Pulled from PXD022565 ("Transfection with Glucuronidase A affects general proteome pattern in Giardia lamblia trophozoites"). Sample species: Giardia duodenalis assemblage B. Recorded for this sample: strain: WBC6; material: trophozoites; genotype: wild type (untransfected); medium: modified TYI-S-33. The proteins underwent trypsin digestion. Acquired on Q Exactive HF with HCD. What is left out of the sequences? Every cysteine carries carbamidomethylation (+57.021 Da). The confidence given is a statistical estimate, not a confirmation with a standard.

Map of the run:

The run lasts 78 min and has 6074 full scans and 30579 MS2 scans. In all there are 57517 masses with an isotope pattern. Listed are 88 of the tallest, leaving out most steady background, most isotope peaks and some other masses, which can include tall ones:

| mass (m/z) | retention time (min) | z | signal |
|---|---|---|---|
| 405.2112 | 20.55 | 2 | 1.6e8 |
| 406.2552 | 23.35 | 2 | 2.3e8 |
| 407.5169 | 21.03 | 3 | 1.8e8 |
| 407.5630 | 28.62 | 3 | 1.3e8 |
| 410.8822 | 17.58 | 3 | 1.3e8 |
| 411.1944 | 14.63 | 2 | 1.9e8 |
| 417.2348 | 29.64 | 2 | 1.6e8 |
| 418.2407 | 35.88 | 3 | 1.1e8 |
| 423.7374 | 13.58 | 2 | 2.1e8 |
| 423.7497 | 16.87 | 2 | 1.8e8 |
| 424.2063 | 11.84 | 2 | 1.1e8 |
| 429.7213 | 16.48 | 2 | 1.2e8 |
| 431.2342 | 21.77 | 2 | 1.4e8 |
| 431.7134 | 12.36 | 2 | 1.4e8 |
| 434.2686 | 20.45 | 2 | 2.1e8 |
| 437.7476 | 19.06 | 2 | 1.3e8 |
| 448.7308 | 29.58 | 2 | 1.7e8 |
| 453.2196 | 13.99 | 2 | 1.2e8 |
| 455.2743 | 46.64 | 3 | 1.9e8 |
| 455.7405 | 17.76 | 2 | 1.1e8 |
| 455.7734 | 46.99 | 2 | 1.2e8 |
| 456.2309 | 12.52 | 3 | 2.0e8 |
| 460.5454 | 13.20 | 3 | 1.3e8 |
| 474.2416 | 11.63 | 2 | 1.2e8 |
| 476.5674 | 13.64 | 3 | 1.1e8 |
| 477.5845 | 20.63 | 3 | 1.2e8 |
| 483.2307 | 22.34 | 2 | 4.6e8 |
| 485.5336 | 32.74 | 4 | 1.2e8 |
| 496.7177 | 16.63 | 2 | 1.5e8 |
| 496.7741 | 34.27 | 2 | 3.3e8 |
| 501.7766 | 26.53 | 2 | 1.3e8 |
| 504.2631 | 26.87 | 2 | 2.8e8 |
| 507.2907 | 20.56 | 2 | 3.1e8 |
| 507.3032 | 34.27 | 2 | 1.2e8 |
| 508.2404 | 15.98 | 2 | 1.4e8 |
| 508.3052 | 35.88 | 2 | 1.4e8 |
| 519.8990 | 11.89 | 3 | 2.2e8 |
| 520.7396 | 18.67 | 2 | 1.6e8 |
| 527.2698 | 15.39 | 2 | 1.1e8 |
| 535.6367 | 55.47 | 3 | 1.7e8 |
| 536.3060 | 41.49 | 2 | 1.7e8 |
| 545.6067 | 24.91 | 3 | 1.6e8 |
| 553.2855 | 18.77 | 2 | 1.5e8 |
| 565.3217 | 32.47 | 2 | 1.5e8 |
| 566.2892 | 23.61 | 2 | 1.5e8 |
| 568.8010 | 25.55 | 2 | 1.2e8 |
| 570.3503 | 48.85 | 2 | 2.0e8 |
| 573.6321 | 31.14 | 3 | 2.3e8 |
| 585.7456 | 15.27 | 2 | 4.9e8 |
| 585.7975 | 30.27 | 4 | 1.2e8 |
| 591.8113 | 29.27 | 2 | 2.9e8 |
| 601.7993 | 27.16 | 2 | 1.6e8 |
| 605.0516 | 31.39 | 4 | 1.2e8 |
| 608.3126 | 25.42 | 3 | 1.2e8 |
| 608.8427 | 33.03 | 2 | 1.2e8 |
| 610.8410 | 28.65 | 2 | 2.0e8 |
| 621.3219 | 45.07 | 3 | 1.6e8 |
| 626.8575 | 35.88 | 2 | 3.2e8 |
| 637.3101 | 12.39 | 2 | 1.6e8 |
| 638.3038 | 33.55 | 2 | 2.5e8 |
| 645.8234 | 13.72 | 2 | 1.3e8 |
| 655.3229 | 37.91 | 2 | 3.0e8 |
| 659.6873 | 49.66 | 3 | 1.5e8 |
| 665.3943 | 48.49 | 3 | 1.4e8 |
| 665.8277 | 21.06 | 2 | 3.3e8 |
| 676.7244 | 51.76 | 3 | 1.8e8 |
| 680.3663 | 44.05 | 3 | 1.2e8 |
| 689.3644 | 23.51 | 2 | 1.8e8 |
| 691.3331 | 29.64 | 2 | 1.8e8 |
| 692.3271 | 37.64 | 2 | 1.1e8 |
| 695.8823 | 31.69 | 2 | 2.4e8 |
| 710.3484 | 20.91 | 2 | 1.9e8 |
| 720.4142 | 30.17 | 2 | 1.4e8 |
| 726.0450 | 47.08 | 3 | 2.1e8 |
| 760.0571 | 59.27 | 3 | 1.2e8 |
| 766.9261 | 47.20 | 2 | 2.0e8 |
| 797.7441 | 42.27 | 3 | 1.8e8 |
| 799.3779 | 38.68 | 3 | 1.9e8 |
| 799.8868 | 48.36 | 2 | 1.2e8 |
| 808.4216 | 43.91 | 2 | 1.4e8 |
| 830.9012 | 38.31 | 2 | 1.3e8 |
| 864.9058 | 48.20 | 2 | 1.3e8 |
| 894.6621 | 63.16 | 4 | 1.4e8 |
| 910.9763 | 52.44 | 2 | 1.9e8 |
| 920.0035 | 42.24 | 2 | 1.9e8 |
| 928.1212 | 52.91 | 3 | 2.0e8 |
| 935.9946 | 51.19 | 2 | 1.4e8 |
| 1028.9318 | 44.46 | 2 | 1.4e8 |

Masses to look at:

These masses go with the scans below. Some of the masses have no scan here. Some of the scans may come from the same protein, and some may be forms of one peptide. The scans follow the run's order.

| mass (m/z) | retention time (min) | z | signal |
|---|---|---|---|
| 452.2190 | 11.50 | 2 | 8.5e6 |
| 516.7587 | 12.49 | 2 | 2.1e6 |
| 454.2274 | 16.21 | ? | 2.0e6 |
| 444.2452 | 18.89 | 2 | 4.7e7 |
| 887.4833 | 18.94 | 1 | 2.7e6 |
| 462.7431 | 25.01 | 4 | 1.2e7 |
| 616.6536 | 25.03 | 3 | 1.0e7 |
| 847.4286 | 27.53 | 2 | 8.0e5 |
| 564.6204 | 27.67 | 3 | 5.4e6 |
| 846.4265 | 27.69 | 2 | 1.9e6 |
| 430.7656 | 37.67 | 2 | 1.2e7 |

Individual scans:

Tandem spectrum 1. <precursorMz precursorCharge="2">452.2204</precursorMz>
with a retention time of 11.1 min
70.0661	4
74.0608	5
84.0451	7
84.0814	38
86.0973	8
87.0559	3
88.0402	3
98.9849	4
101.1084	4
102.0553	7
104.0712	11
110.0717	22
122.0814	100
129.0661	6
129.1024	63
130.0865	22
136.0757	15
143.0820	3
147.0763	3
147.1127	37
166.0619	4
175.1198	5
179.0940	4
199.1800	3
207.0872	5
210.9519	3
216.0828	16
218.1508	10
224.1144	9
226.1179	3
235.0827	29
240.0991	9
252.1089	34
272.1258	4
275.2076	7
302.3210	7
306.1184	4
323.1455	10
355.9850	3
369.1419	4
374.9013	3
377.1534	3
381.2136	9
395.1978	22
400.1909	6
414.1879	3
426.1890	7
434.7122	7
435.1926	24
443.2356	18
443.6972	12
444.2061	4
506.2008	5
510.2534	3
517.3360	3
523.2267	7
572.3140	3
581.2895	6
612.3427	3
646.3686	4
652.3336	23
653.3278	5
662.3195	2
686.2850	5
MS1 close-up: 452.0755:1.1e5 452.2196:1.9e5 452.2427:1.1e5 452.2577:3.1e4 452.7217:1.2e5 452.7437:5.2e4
Top candidate: NHAAEYAK
ID confidence: firm, 99%
Competing matches: nothing close
Source protein: Axoneme-associated protein GASP-180 (QR46_0643, A0A132NZ22)
Ion assignments: 84.0451 is immonium E-H2O, 84.0814 is immonium K-NH3, 87.0559 is a1, 101.1084 is immonium K, 102.0553 is immonium E, 110.0717 is immonium H, 129.1024 is y1-H2O, 130.0865 is y1-NH3, 136.0757 is immonium Y, 147.1127 is y1, 218.1508 is y2, 224.1144 is a2, 235.0827 is b2-NH3, 252.1089 is b2, 272.1258 is AAE internal, 306.1184 is b3-NH3, 323.1455 is b3, 377.1534 is b4-NH3, 381.2136 is y3, 395.1978 is y7^2+, 506.2008 is b5-NH3, 510.2534 is y4, 523.2267 is b5, 581.2895 is y5, 652.3336 is y6, 686.2850 is b6

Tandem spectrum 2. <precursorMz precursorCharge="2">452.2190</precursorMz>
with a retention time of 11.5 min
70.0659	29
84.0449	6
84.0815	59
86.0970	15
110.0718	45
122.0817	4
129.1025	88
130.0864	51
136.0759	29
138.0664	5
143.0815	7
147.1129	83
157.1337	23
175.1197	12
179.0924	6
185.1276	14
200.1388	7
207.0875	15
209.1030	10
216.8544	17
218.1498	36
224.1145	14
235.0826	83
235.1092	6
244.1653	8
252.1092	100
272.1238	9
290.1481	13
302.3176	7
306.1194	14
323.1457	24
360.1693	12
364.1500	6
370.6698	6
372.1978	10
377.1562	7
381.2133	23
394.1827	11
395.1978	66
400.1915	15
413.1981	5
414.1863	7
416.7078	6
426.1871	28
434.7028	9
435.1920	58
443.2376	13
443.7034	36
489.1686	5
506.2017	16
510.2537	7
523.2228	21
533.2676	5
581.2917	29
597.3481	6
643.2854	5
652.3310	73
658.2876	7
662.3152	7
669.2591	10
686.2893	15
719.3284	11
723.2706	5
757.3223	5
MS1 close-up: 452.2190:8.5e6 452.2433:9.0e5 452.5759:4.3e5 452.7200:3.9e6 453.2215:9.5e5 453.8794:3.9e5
Same precursor as scan 1 and at about the same time. The peaks in common include scan 1's b6, y1, y2, y3, y4, y5, y6 and y7^2+.
Top candidate: NHAAEYAK
ID confidence: firm, 99%
Competing matches: nothing close
Source protein: Axoneme-associated protein GASP-180 (QR46_0643, A0A132NZ22)
Ion assignments: 84.0449 is immonium E-H2O, 84.0815 is immonium K-NH3, 110.0718 is immonium H, 129.1025 is y1-H2O, 130.0864 is y1-NH3, 136.0759 is immonium Y, 143.0815 is AA internal, 147.1129 is y1, 200.1388 is y2-H2O, 209.1030 is HA internal, 218.1498 is y2, 224.1145 is a2, 235.0826 is b2-NH3, 235.1092 is YA internal, 252.1092 is b2, 272.1238 is AAE internal, 306.1194 is b3-NH3, 323.1457 is b3, 364.1500 is AEY internal, 377.1562 is b4-NH3, 381.2133 is y3, 394.1827 is b4, 395.1978 is y7^2+, 443.7034 is p-NH3^2+, 506.2017 is b5-NH3, 510.2537 is y4, 523.2228 is b5, 581.2917 is y5, 652.3310 is y6, 669.2591 is b6-NH3, 686.2893 is b6, 757.3223 is b7

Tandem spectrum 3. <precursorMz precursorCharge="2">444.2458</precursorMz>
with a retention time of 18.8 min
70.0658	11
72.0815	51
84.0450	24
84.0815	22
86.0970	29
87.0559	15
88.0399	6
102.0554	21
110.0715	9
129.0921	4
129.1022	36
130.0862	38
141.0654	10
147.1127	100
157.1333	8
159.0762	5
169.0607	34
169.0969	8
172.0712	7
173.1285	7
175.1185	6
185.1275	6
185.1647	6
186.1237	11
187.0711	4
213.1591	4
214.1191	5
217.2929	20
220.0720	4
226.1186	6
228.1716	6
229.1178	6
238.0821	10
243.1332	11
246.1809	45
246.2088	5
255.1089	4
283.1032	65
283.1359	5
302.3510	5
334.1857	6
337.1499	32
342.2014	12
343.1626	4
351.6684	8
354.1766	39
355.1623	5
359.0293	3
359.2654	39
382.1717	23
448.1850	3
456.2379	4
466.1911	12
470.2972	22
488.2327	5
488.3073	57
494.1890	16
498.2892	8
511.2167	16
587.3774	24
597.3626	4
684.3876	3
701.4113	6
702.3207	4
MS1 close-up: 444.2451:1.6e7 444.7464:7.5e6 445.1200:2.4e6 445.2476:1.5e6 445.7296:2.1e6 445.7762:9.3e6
Top candidate: EGNVELVK
ID confidence: firm, 99%
Competing matches: nothing close
Source protein: Axoneme-associated protein GASP-180 (QR46_0643, A0A132NZ22)
Ion assignments: 72.0815 is immonium V, 84.0450 is immonium E-H2O, 84.0815 is immonium K-NH3, 86.0970 is immonium L/I, 87.0559 is immonium N, 102.0554 is a1, 129.1022 is y1-H2O, 130.0862 is y1-NH3, 147.1127 is y1, 159.0762 is a2, 169.0607 is b2-H2O, 172.0712 is GN internal, 185.1647 is LV-CO internal, 186.1237 is NV-CO internal, 187.0711 is b2, 213.1591 is LV internal, 214.1191 is NV internal, 228.1716 is y2-H2O, 229.1178 is VE internal, 243.1332 is EL internal, 246.1809 is y2, 283.1032 is b3-H2O, 342.2014 is VEL internal, 343.1626 is NVE internal, 359.2654 is y3, 382.1717 is b4-H2O, 470.2972 is y4-H2O, 488.3073 is y4, 511.2167 is b5-H2O, 587.3774 is y5, 684.3876 is y6-NH3

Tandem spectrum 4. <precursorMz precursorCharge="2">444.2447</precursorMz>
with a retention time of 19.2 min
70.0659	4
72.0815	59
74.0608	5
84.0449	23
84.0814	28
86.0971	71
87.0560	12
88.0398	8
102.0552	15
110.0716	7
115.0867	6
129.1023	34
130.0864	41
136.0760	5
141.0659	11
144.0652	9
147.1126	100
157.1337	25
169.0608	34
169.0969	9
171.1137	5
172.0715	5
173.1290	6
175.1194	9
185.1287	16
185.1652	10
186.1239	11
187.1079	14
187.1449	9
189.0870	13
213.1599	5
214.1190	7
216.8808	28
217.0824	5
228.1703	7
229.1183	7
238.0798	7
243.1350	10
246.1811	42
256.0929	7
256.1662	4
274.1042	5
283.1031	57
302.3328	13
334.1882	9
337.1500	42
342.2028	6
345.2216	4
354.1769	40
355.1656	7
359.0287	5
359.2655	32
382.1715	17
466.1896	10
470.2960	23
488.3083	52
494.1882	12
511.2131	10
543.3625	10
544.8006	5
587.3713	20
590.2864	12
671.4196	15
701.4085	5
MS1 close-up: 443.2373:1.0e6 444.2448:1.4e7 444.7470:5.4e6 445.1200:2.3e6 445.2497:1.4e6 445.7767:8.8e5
The same precursor as scan 3 and at about the same time. Shared peaks include that scan's y1, y2, y3, y4 and y5.
Top candidate: EGNVELVK
ID confidence: firm, 99%
Competing matches: nothing close
Source protein: Axoneme-associated protein GASP-180 (QR46_0643, A0A132NZ22)
Ion assignments: 72.0815 is immonium V, 84.0449 is immonium E-H2O, 84.0814 is immonium K-NH3, 86.0971 is immonium L/I, 87.0560 is immonium N, 102.0552 is a1, 129.1023 is y1-H2O, 130.0864 is y1-NH3, 147.1126 is y1, 169.0608 is b2-H2O, 172.0715 is GN internal, 185.1652 is LV-CO internal, 186.1239 is NV-CO internal, 213.1599 is LV internal, 214.1190 is NV internal, 228.1703 is y2-H2O, 229.1183 is VE internal, 243.1350 is EL internal, 246.1811 is y2, 283.1031 is b3-H2O, 342.2028 is VEL internal, 359.2655 is y3, 382.1715 is b4-H2O, 470.2960 is y4-H2O, 488.3083 is y4, 511.2131 is b5-H2O, 587.3713 is y5

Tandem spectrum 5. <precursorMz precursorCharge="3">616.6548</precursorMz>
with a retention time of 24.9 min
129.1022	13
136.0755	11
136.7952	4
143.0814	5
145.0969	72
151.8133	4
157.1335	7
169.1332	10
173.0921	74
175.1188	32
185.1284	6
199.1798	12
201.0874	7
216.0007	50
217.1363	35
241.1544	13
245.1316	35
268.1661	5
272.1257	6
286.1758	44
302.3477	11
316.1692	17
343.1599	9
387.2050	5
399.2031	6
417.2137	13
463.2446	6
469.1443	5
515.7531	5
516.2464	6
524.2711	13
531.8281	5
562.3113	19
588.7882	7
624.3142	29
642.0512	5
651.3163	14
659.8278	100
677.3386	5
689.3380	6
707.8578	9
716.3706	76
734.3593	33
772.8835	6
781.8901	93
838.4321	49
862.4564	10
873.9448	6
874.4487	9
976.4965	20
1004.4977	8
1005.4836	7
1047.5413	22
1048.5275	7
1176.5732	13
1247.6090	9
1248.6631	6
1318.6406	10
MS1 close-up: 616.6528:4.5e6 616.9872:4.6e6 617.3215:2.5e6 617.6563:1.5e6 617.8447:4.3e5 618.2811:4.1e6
Top candidate: TAIMIAAEANKGDVCKR
ID confidence: firm, 99%
Competing matches: nothing close
Source protein: Axoneme-associated protein GASP-180 (QR46_0643, A0A132NZ22)
Ion assignments: 143.0814 is AA internal, 145.0969 is a2, 157.1335 is AI-CO internal, 173.0921 is b2, 175.1188 is y1, 185.1284 is AI internal, 201.0874 is AE internal, 217.1363 is IM-CO internal, 245.1316 is IM internal, 268.1661 is b3-H2O, 272.1257 is AAE internal, 286.1758 is b3, 316.1692 is AIM internal, 343.1599 is AAEA internal, 387.2050 is MIAA internal, 399.2031 is b4-H2O, 417.2137 is b4, 463.2446 is y3, 515.7531 is y9-NH3^2+, 524.2711 is y9^2+, 562.3113 is y4, 588.7882 is y10^2+, 624.3142 is y11^2+, 651.3163 is y12-NH3^2+, 659.8278 is y12^2+, 677.3386 is y5, 707.8578 is y13-NH3^2+, 716.3706 is y13^2+, 734.3593 is y6, 772.8835 is y14-H2O^2+, 781.8901 is y14^2+, 838.4321 is y15^2+, 862.4564 is y7, 873.9448 is y16^2+, 874.4487 is y16^2+ 13C, 976.4965 is y8, 1047.5413 is y9, 1176.5732 is y10, 1247.6090 is y11, 1318.6406 is y12

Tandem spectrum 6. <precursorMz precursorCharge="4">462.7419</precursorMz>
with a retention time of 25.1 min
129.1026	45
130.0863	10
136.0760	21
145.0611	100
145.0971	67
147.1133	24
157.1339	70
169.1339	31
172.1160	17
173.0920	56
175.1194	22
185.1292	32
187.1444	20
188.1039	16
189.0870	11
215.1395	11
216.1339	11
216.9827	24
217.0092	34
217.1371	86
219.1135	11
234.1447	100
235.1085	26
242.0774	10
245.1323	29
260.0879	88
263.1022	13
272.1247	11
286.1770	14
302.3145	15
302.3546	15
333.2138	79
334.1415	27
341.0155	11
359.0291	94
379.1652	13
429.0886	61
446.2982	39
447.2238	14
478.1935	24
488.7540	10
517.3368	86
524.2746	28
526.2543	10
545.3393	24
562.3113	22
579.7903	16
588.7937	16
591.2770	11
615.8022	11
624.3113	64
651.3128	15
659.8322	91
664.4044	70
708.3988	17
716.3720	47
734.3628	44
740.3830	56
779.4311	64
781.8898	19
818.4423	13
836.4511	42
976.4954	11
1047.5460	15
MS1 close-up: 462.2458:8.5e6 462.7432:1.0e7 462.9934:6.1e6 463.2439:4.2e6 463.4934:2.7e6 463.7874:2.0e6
Same neutral mass as scan 5, in a different charge state and at about the same time. The peaks in common include scan 5's y8, y9, y9^2+, y10^2+, y11^2+, y12^2+, y13^2+ and y14^2+.
Top candidate: TAIMIAAEANKGDVCKR
ID confidence: firm, 99%
Competing matches: nothing close
Source protein: Axoneme-associated protein GASP-180 (QR46_0643, A0A132NZ22)
Ion assignments: 145.0971 is a2, 173.0920 is b2, 175.1194 is y1, 272.1247 is AAE internal, 286.1770 is b3, 488.7540 is y8^2+, 524.2746 is y9^2+, 562.3113 is y4, 579.7903 is y10-H2O^2+, 588.7937 is y10^2+, 615.8022 is y11-NH3^2+, 624.3113 is y11^2+, 651.3128 is y12-NH3^2+, 659.8322 is y12^2+, 716.3720 is y13^2+, 734.3628 is y6, 781.8898 is y14^2+, 976.4954 is y8, 1047.5460 is y9
Probable second peptide in the scan: SGDFAIVSK, charge 2, m/z 462.25; its peaks: 145.0611 is b2, 147.1133 is y1, 234.1447 is y2, 260.0879 is b3, 333.2138 is y3, 446.2982 is y4, 478.1935 is b5, 517.3368 is y5, 591.2770 is b6, 664.4044 is y6, 779.4311 is y7, 836.4511 is y8

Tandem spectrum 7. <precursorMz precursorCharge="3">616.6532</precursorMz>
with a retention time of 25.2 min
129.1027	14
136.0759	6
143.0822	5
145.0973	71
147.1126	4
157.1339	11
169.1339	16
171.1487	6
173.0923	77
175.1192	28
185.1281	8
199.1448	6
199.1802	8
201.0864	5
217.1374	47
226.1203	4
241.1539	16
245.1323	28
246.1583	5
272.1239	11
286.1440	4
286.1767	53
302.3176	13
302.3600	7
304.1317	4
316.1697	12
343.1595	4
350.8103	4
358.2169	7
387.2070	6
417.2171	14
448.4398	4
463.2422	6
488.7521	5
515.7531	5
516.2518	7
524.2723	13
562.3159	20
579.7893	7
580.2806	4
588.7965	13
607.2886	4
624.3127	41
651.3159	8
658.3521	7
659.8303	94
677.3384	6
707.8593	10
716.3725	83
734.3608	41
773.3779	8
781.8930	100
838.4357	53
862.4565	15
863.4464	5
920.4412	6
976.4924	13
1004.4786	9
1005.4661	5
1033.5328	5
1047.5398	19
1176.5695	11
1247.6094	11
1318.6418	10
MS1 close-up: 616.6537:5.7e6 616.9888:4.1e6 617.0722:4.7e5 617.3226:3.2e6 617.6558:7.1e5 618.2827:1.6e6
The same neutral mass as scan 6, in a different charge state and at about the same time. Shared peaks include that scan's y8^2+, y9, y9^2+, y10^2+, y11^2+, y12^2+, y13^2+ and y14^2+.
Top candidate: TAIMIAAEANKGDVCKR
ID confidence: firm, 99%
Competing matches: nothing close
Source protein: Axoneme-associated protein GASP-180 (QR46_0643, A0A132NZ22)
Ion assignments: 143.0822 is AA internal, 145.0973 is a2, 157.1339 is AI-CO internal, 173.0923 is b2, 175.1192 is y1, 185.1281 is AI internal, 201.0864 is AE internal, 217.1374 is IM-CO internal, 245.1323 is IM internal, 272.1239 is AAE internal, 286.1767 is b3, 316.1697 is AIM internal, 343.1595 is AAEA internal, 358.2169 is IMI internal, 387.2070 is MIAA internal, 417.2171 is b4, 463.2422 is y3, 488.7521 is y8^2+, 515.7531 is y9-NH3^2+, 524.2723 is y9^2+, 562.3159 is y4, 579.7893 is y10-H2O^2+, 580.2806 is y10-NH3^2+, 588.7965 is y10^2+, 624.3127 is y11^2+, 651.3159 is y12-NH3^2+, 659.8303 is y12^2+, 677.3384 is y5, 707.8593 is y13-NH3^2+, 716.3725 is y13^2+, 734.3608 is y6, 773.3779 is b15^2+, 781.8930 is y14^2+, 838.4357 is y15^2+, 862.4565 is y7, 976.4924 is y8, 1047.5398 is y9, 1176.5695 is y10, 1247.6094 is y11, 1318.6418 is y12

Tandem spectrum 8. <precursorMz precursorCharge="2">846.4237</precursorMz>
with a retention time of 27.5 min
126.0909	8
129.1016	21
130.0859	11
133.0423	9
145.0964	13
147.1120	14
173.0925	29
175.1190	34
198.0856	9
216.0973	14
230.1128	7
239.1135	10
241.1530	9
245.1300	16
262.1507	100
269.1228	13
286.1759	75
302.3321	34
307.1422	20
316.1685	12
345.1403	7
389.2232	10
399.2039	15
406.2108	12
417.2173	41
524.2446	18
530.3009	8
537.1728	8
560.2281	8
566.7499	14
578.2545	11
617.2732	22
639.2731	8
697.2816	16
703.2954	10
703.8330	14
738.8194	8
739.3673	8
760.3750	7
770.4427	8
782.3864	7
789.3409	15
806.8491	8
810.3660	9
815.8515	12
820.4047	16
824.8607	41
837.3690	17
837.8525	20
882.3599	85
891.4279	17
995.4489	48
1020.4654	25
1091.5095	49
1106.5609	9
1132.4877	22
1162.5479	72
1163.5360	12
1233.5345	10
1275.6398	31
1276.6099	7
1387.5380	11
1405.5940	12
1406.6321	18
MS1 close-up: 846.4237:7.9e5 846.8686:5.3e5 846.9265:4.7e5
Against scan 7, the neutral mass is about 156.10 Da lighter. The peaks in common include scan 7's b2, b3 and b4. Shifted by that mass: that scan's y3 to 307.1422 (y2 here), y4 to 406.2108 (y3 here), y6 to 578.2545 (y5 here), y8 to 820.4047 (y7 here), y9 to 891.4279 (y8 here).
Top candidate: TAIMIAAEANKGDVCK
ID confidence: firm, 99%
Competing matches: nothing close
Source protein: Axoneme-associated protein GASP-180 (QR46_0643, A0A132NZ22)
Ion assignments: 129.1016 is y1-H2O, 130.0859 is y1-NH3, 133.0423 is immonium C(cam), 145.0964 is a2, 147.1120 is y1, 173.0925 is b2, 286.1759 is b3, 307.1422 is y2, 316.1685 is AIM internal, 389.2232 is a4, 399.2039 is b4-H2O, 406.2108 is y3, 417.2173 is b4, 530.3009 is b5, 578.2545 is y5, 703.8330 is y13^2+, 760.3750 is y14^2+, 820.4047 is y7, 891.4279 is y8, 1020.4654 is y9, 1091.5095 is y10, 1162.5479 is y11, 1275.6398 is y12

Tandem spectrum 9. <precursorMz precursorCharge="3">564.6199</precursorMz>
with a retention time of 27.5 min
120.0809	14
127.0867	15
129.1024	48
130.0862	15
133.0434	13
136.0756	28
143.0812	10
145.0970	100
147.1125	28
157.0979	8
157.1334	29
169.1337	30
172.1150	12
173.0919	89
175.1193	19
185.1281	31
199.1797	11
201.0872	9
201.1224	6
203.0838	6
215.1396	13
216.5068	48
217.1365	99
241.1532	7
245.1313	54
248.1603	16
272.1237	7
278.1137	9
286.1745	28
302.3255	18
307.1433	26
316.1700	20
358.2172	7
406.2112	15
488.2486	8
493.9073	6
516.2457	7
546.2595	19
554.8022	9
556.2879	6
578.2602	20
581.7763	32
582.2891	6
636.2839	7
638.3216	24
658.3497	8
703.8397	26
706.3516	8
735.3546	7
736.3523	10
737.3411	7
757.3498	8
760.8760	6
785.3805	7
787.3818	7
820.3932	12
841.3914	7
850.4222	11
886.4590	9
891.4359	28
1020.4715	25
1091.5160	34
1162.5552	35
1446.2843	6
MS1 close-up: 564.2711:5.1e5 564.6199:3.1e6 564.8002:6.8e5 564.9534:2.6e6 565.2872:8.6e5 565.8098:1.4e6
The same neutral mass as scan 8, in a different charge state and at about the same time. Shared peaks include that scan's y3, y5, y7, y8, y9, y10, y11 and y13^2+.
Top candidate: TAIMIAAEANKGDVCK
ID confidence: firm, 99%
Competing matches: nothing close
Source protein: Axoneme-associated protein GASP-180 (QR46_0643, A0A132NZ22)
Ion assignments: 129.1024 is y1-H2O, 130.0862 is y1-NH3, 133.0434 is immonium C(cam), 143.0812 is AA internal, 145.0970 is a2, 147.1125 is y1, 157.1334 is AI-CO internal, 173.0919 is b2, 185.1281 is AI internal, 201.0872 is AE internal, 217.1365 is IM-CO internal, 245.1313 is IM internal, 272.1237 is AAE internal, 286.1745 is b3, 307.1433 is y2, 316.1700 is AIM internal, 358.2172 is IMI internal, 406.2112 is y3, 546.2595 is y10^2+, 578.2602 is y5, 581.7763 is y11^2+, 638.3216 is y12^2+, 703.8397 is y13^2+, 706.3516 is y6, 787.3818 is y15-NH3^2+, 820.3932 is y7, 891.4359 is y8, 1020.4715 is y9, 1091.5160 is y10, 1162.5552 is y11

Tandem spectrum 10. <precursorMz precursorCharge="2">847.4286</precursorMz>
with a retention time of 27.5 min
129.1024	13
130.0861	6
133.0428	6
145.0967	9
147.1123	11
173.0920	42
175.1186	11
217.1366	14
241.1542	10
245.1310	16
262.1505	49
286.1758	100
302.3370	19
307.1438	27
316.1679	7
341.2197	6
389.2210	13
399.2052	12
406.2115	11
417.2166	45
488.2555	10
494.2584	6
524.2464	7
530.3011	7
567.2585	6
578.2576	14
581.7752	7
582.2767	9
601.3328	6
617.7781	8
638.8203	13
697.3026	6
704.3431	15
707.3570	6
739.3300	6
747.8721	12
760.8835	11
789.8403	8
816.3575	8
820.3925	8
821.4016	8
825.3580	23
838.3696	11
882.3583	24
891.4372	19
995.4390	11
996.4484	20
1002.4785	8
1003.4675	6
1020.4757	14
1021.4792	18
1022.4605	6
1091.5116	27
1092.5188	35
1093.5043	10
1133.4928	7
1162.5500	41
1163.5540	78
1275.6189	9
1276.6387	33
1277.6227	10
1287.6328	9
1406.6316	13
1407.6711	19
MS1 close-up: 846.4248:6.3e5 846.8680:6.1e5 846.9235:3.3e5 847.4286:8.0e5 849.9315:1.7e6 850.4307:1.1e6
Top candidate: TAIMIAAEANKGDVCK picked at isotope +2
ID confidence: firm, 99%
Competing matches: nothing close
Source protein: Axoneme-associated protein GASP-180 (QR46_0643, A0A132NZ22)
Ion assignments: 129.1024 is y1-H2O, 130.0861 is y1-NH3, 133.0428 is immonium C(cam), 145.0967 is a2, 147.1123 is y1, 173.0920 is b2, 217.1366 is IM-CO internal, 245.1310 is IM internal, 286.1758 is b3, 307.1438 is y2, 316.1679 is AIM internal, 389.2210 is a4, 399.2052 is b4-H2O, 406.2115 is y3, 417.2166 is b4, 530.3011 is b5, 578.2576 is y5, 581.7752 is y11^2+, 582.2767 is y11^2+ 13C, 601.3328 is b6, 820.3925 is y7, 821.4016 is y7 13C, 891.4372 is y8, 1002.4785 is y9-H2O, 1020.4757 is y9, 1021.4792 is y9 13C, 1091.5116 is y10, 1092.5188 is y10 13C, 1162.5500 is y11, 1163.5540 is y11 13C, 1275.6189 is y12

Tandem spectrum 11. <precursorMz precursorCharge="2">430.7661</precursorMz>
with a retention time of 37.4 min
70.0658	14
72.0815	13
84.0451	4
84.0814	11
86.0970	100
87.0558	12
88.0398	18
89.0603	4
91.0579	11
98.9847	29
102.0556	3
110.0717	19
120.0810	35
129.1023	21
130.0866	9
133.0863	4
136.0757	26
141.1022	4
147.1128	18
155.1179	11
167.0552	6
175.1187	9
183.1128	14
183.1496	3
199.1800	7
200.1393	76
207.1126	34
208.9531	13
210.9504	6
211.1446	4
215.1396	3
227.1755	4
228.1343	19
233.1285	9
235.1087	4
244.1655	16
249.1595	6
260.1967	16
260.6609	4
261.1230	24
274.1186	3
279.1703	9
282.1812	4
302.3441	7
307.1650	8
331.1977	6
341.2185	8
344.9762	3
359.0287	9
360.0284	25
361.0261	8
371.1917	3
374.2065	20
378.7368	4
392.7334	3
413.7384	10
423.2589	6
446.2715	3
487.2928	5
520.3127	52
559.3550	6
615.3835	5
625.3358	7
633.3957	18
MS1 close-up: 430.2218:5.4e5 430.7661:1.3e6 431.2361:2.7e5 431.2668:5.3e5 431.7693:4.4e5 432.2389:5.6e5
Top candidate: NLLPYIK
ID confidence: tentative, 50%
Competing matches: NLLPYLK - tentative, 50%
Leucine and isoleucine cannot be told apart here.
Source protein: Axoneme-associated protein GASP-180 (QR46_0643, A0A132NZ22)
Ion assignments for the leading candidate: 70.0658 is immonium P, 84.0814 is immonium K-NH3, 86.0970 is immonium L/I, 87.0558 is a1, 129.1023 is y1-H2O, 130.0866 is y1-NH3, 136.0757 is immonium Y, 147.1128 is y1, 183.1496 is LP-CO internal, 199.1800 is LL-CO internal, 200.1393 is a2, 211.1446 is LP internal, 227.1755 is LL internal, 228.1343 is b2, 233.1285 is PY-CO internal, 260.1967 is y2, 260.6609 is y4^2+, 261.1230 is PY internal, 341.2185 is b3, 374.2065 is LPY internal, 423.2589 is y3, 487.2928 is LLPY internal, 520.3127 is y4, 633.3957 is y5

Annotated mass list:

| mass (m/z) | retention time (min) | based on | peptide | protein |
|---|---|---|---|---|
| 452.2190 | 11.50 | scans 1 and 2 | NHAAEYAK | Axoneme-associated protein GASP-180 (A0A132NZ22) |
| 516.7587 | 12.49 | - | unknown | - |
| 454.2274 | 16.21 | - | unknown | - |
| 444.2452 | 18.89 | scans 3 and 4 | EGNVELVK | Axoneme-associated protein GASP-180 (A0A132NZ22) |
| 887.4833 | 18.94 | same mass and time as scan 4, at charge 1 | EGNVELVK | Axoneme-associated protein GASP-180 (A0A132NZ22) |
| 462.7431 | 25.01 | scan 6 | TAIMIAAEANKGDVCKR | Axoneme-associated protein GASP-180 (A0A132NZ22) |
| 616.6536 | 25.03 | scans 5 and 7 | TAIMIAAEANKGDVCKR | Axoneme-associated protein GASP-180 (A0A132NZ22) |
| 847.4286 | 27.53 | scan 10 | TAIMIAAEANKGDVCK picked at isotope +2 | Axoneme-associated protein GASP-180 (A0A132NZ22) |
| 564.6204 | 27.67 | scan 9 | TAIMIAAEANKGDVCK | Axoneme-associated protein GASP-180 (A0A132NZ22) |
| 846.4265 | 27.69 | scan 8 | TAIMIAAEANKGDVCK | Axoneme-associated protein GASP-180 (A0A132NZ22) |
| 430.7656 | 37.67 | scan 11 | NLLPYIK (I or L uncertain) | Axoneme-associated protein GASP-180 (A0A132NZ22) |

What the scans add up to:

- Scans 1, 2, 3, 4, 5, 6, 7, 8, 9, 10 and 11: 5 peptides of Axoneme-associated protein GASP-180 (QR46_0643, A0A132NZ22). These scans cover residues 25-32, 48-55, 71-87 and 119-125 of its 1650 residues.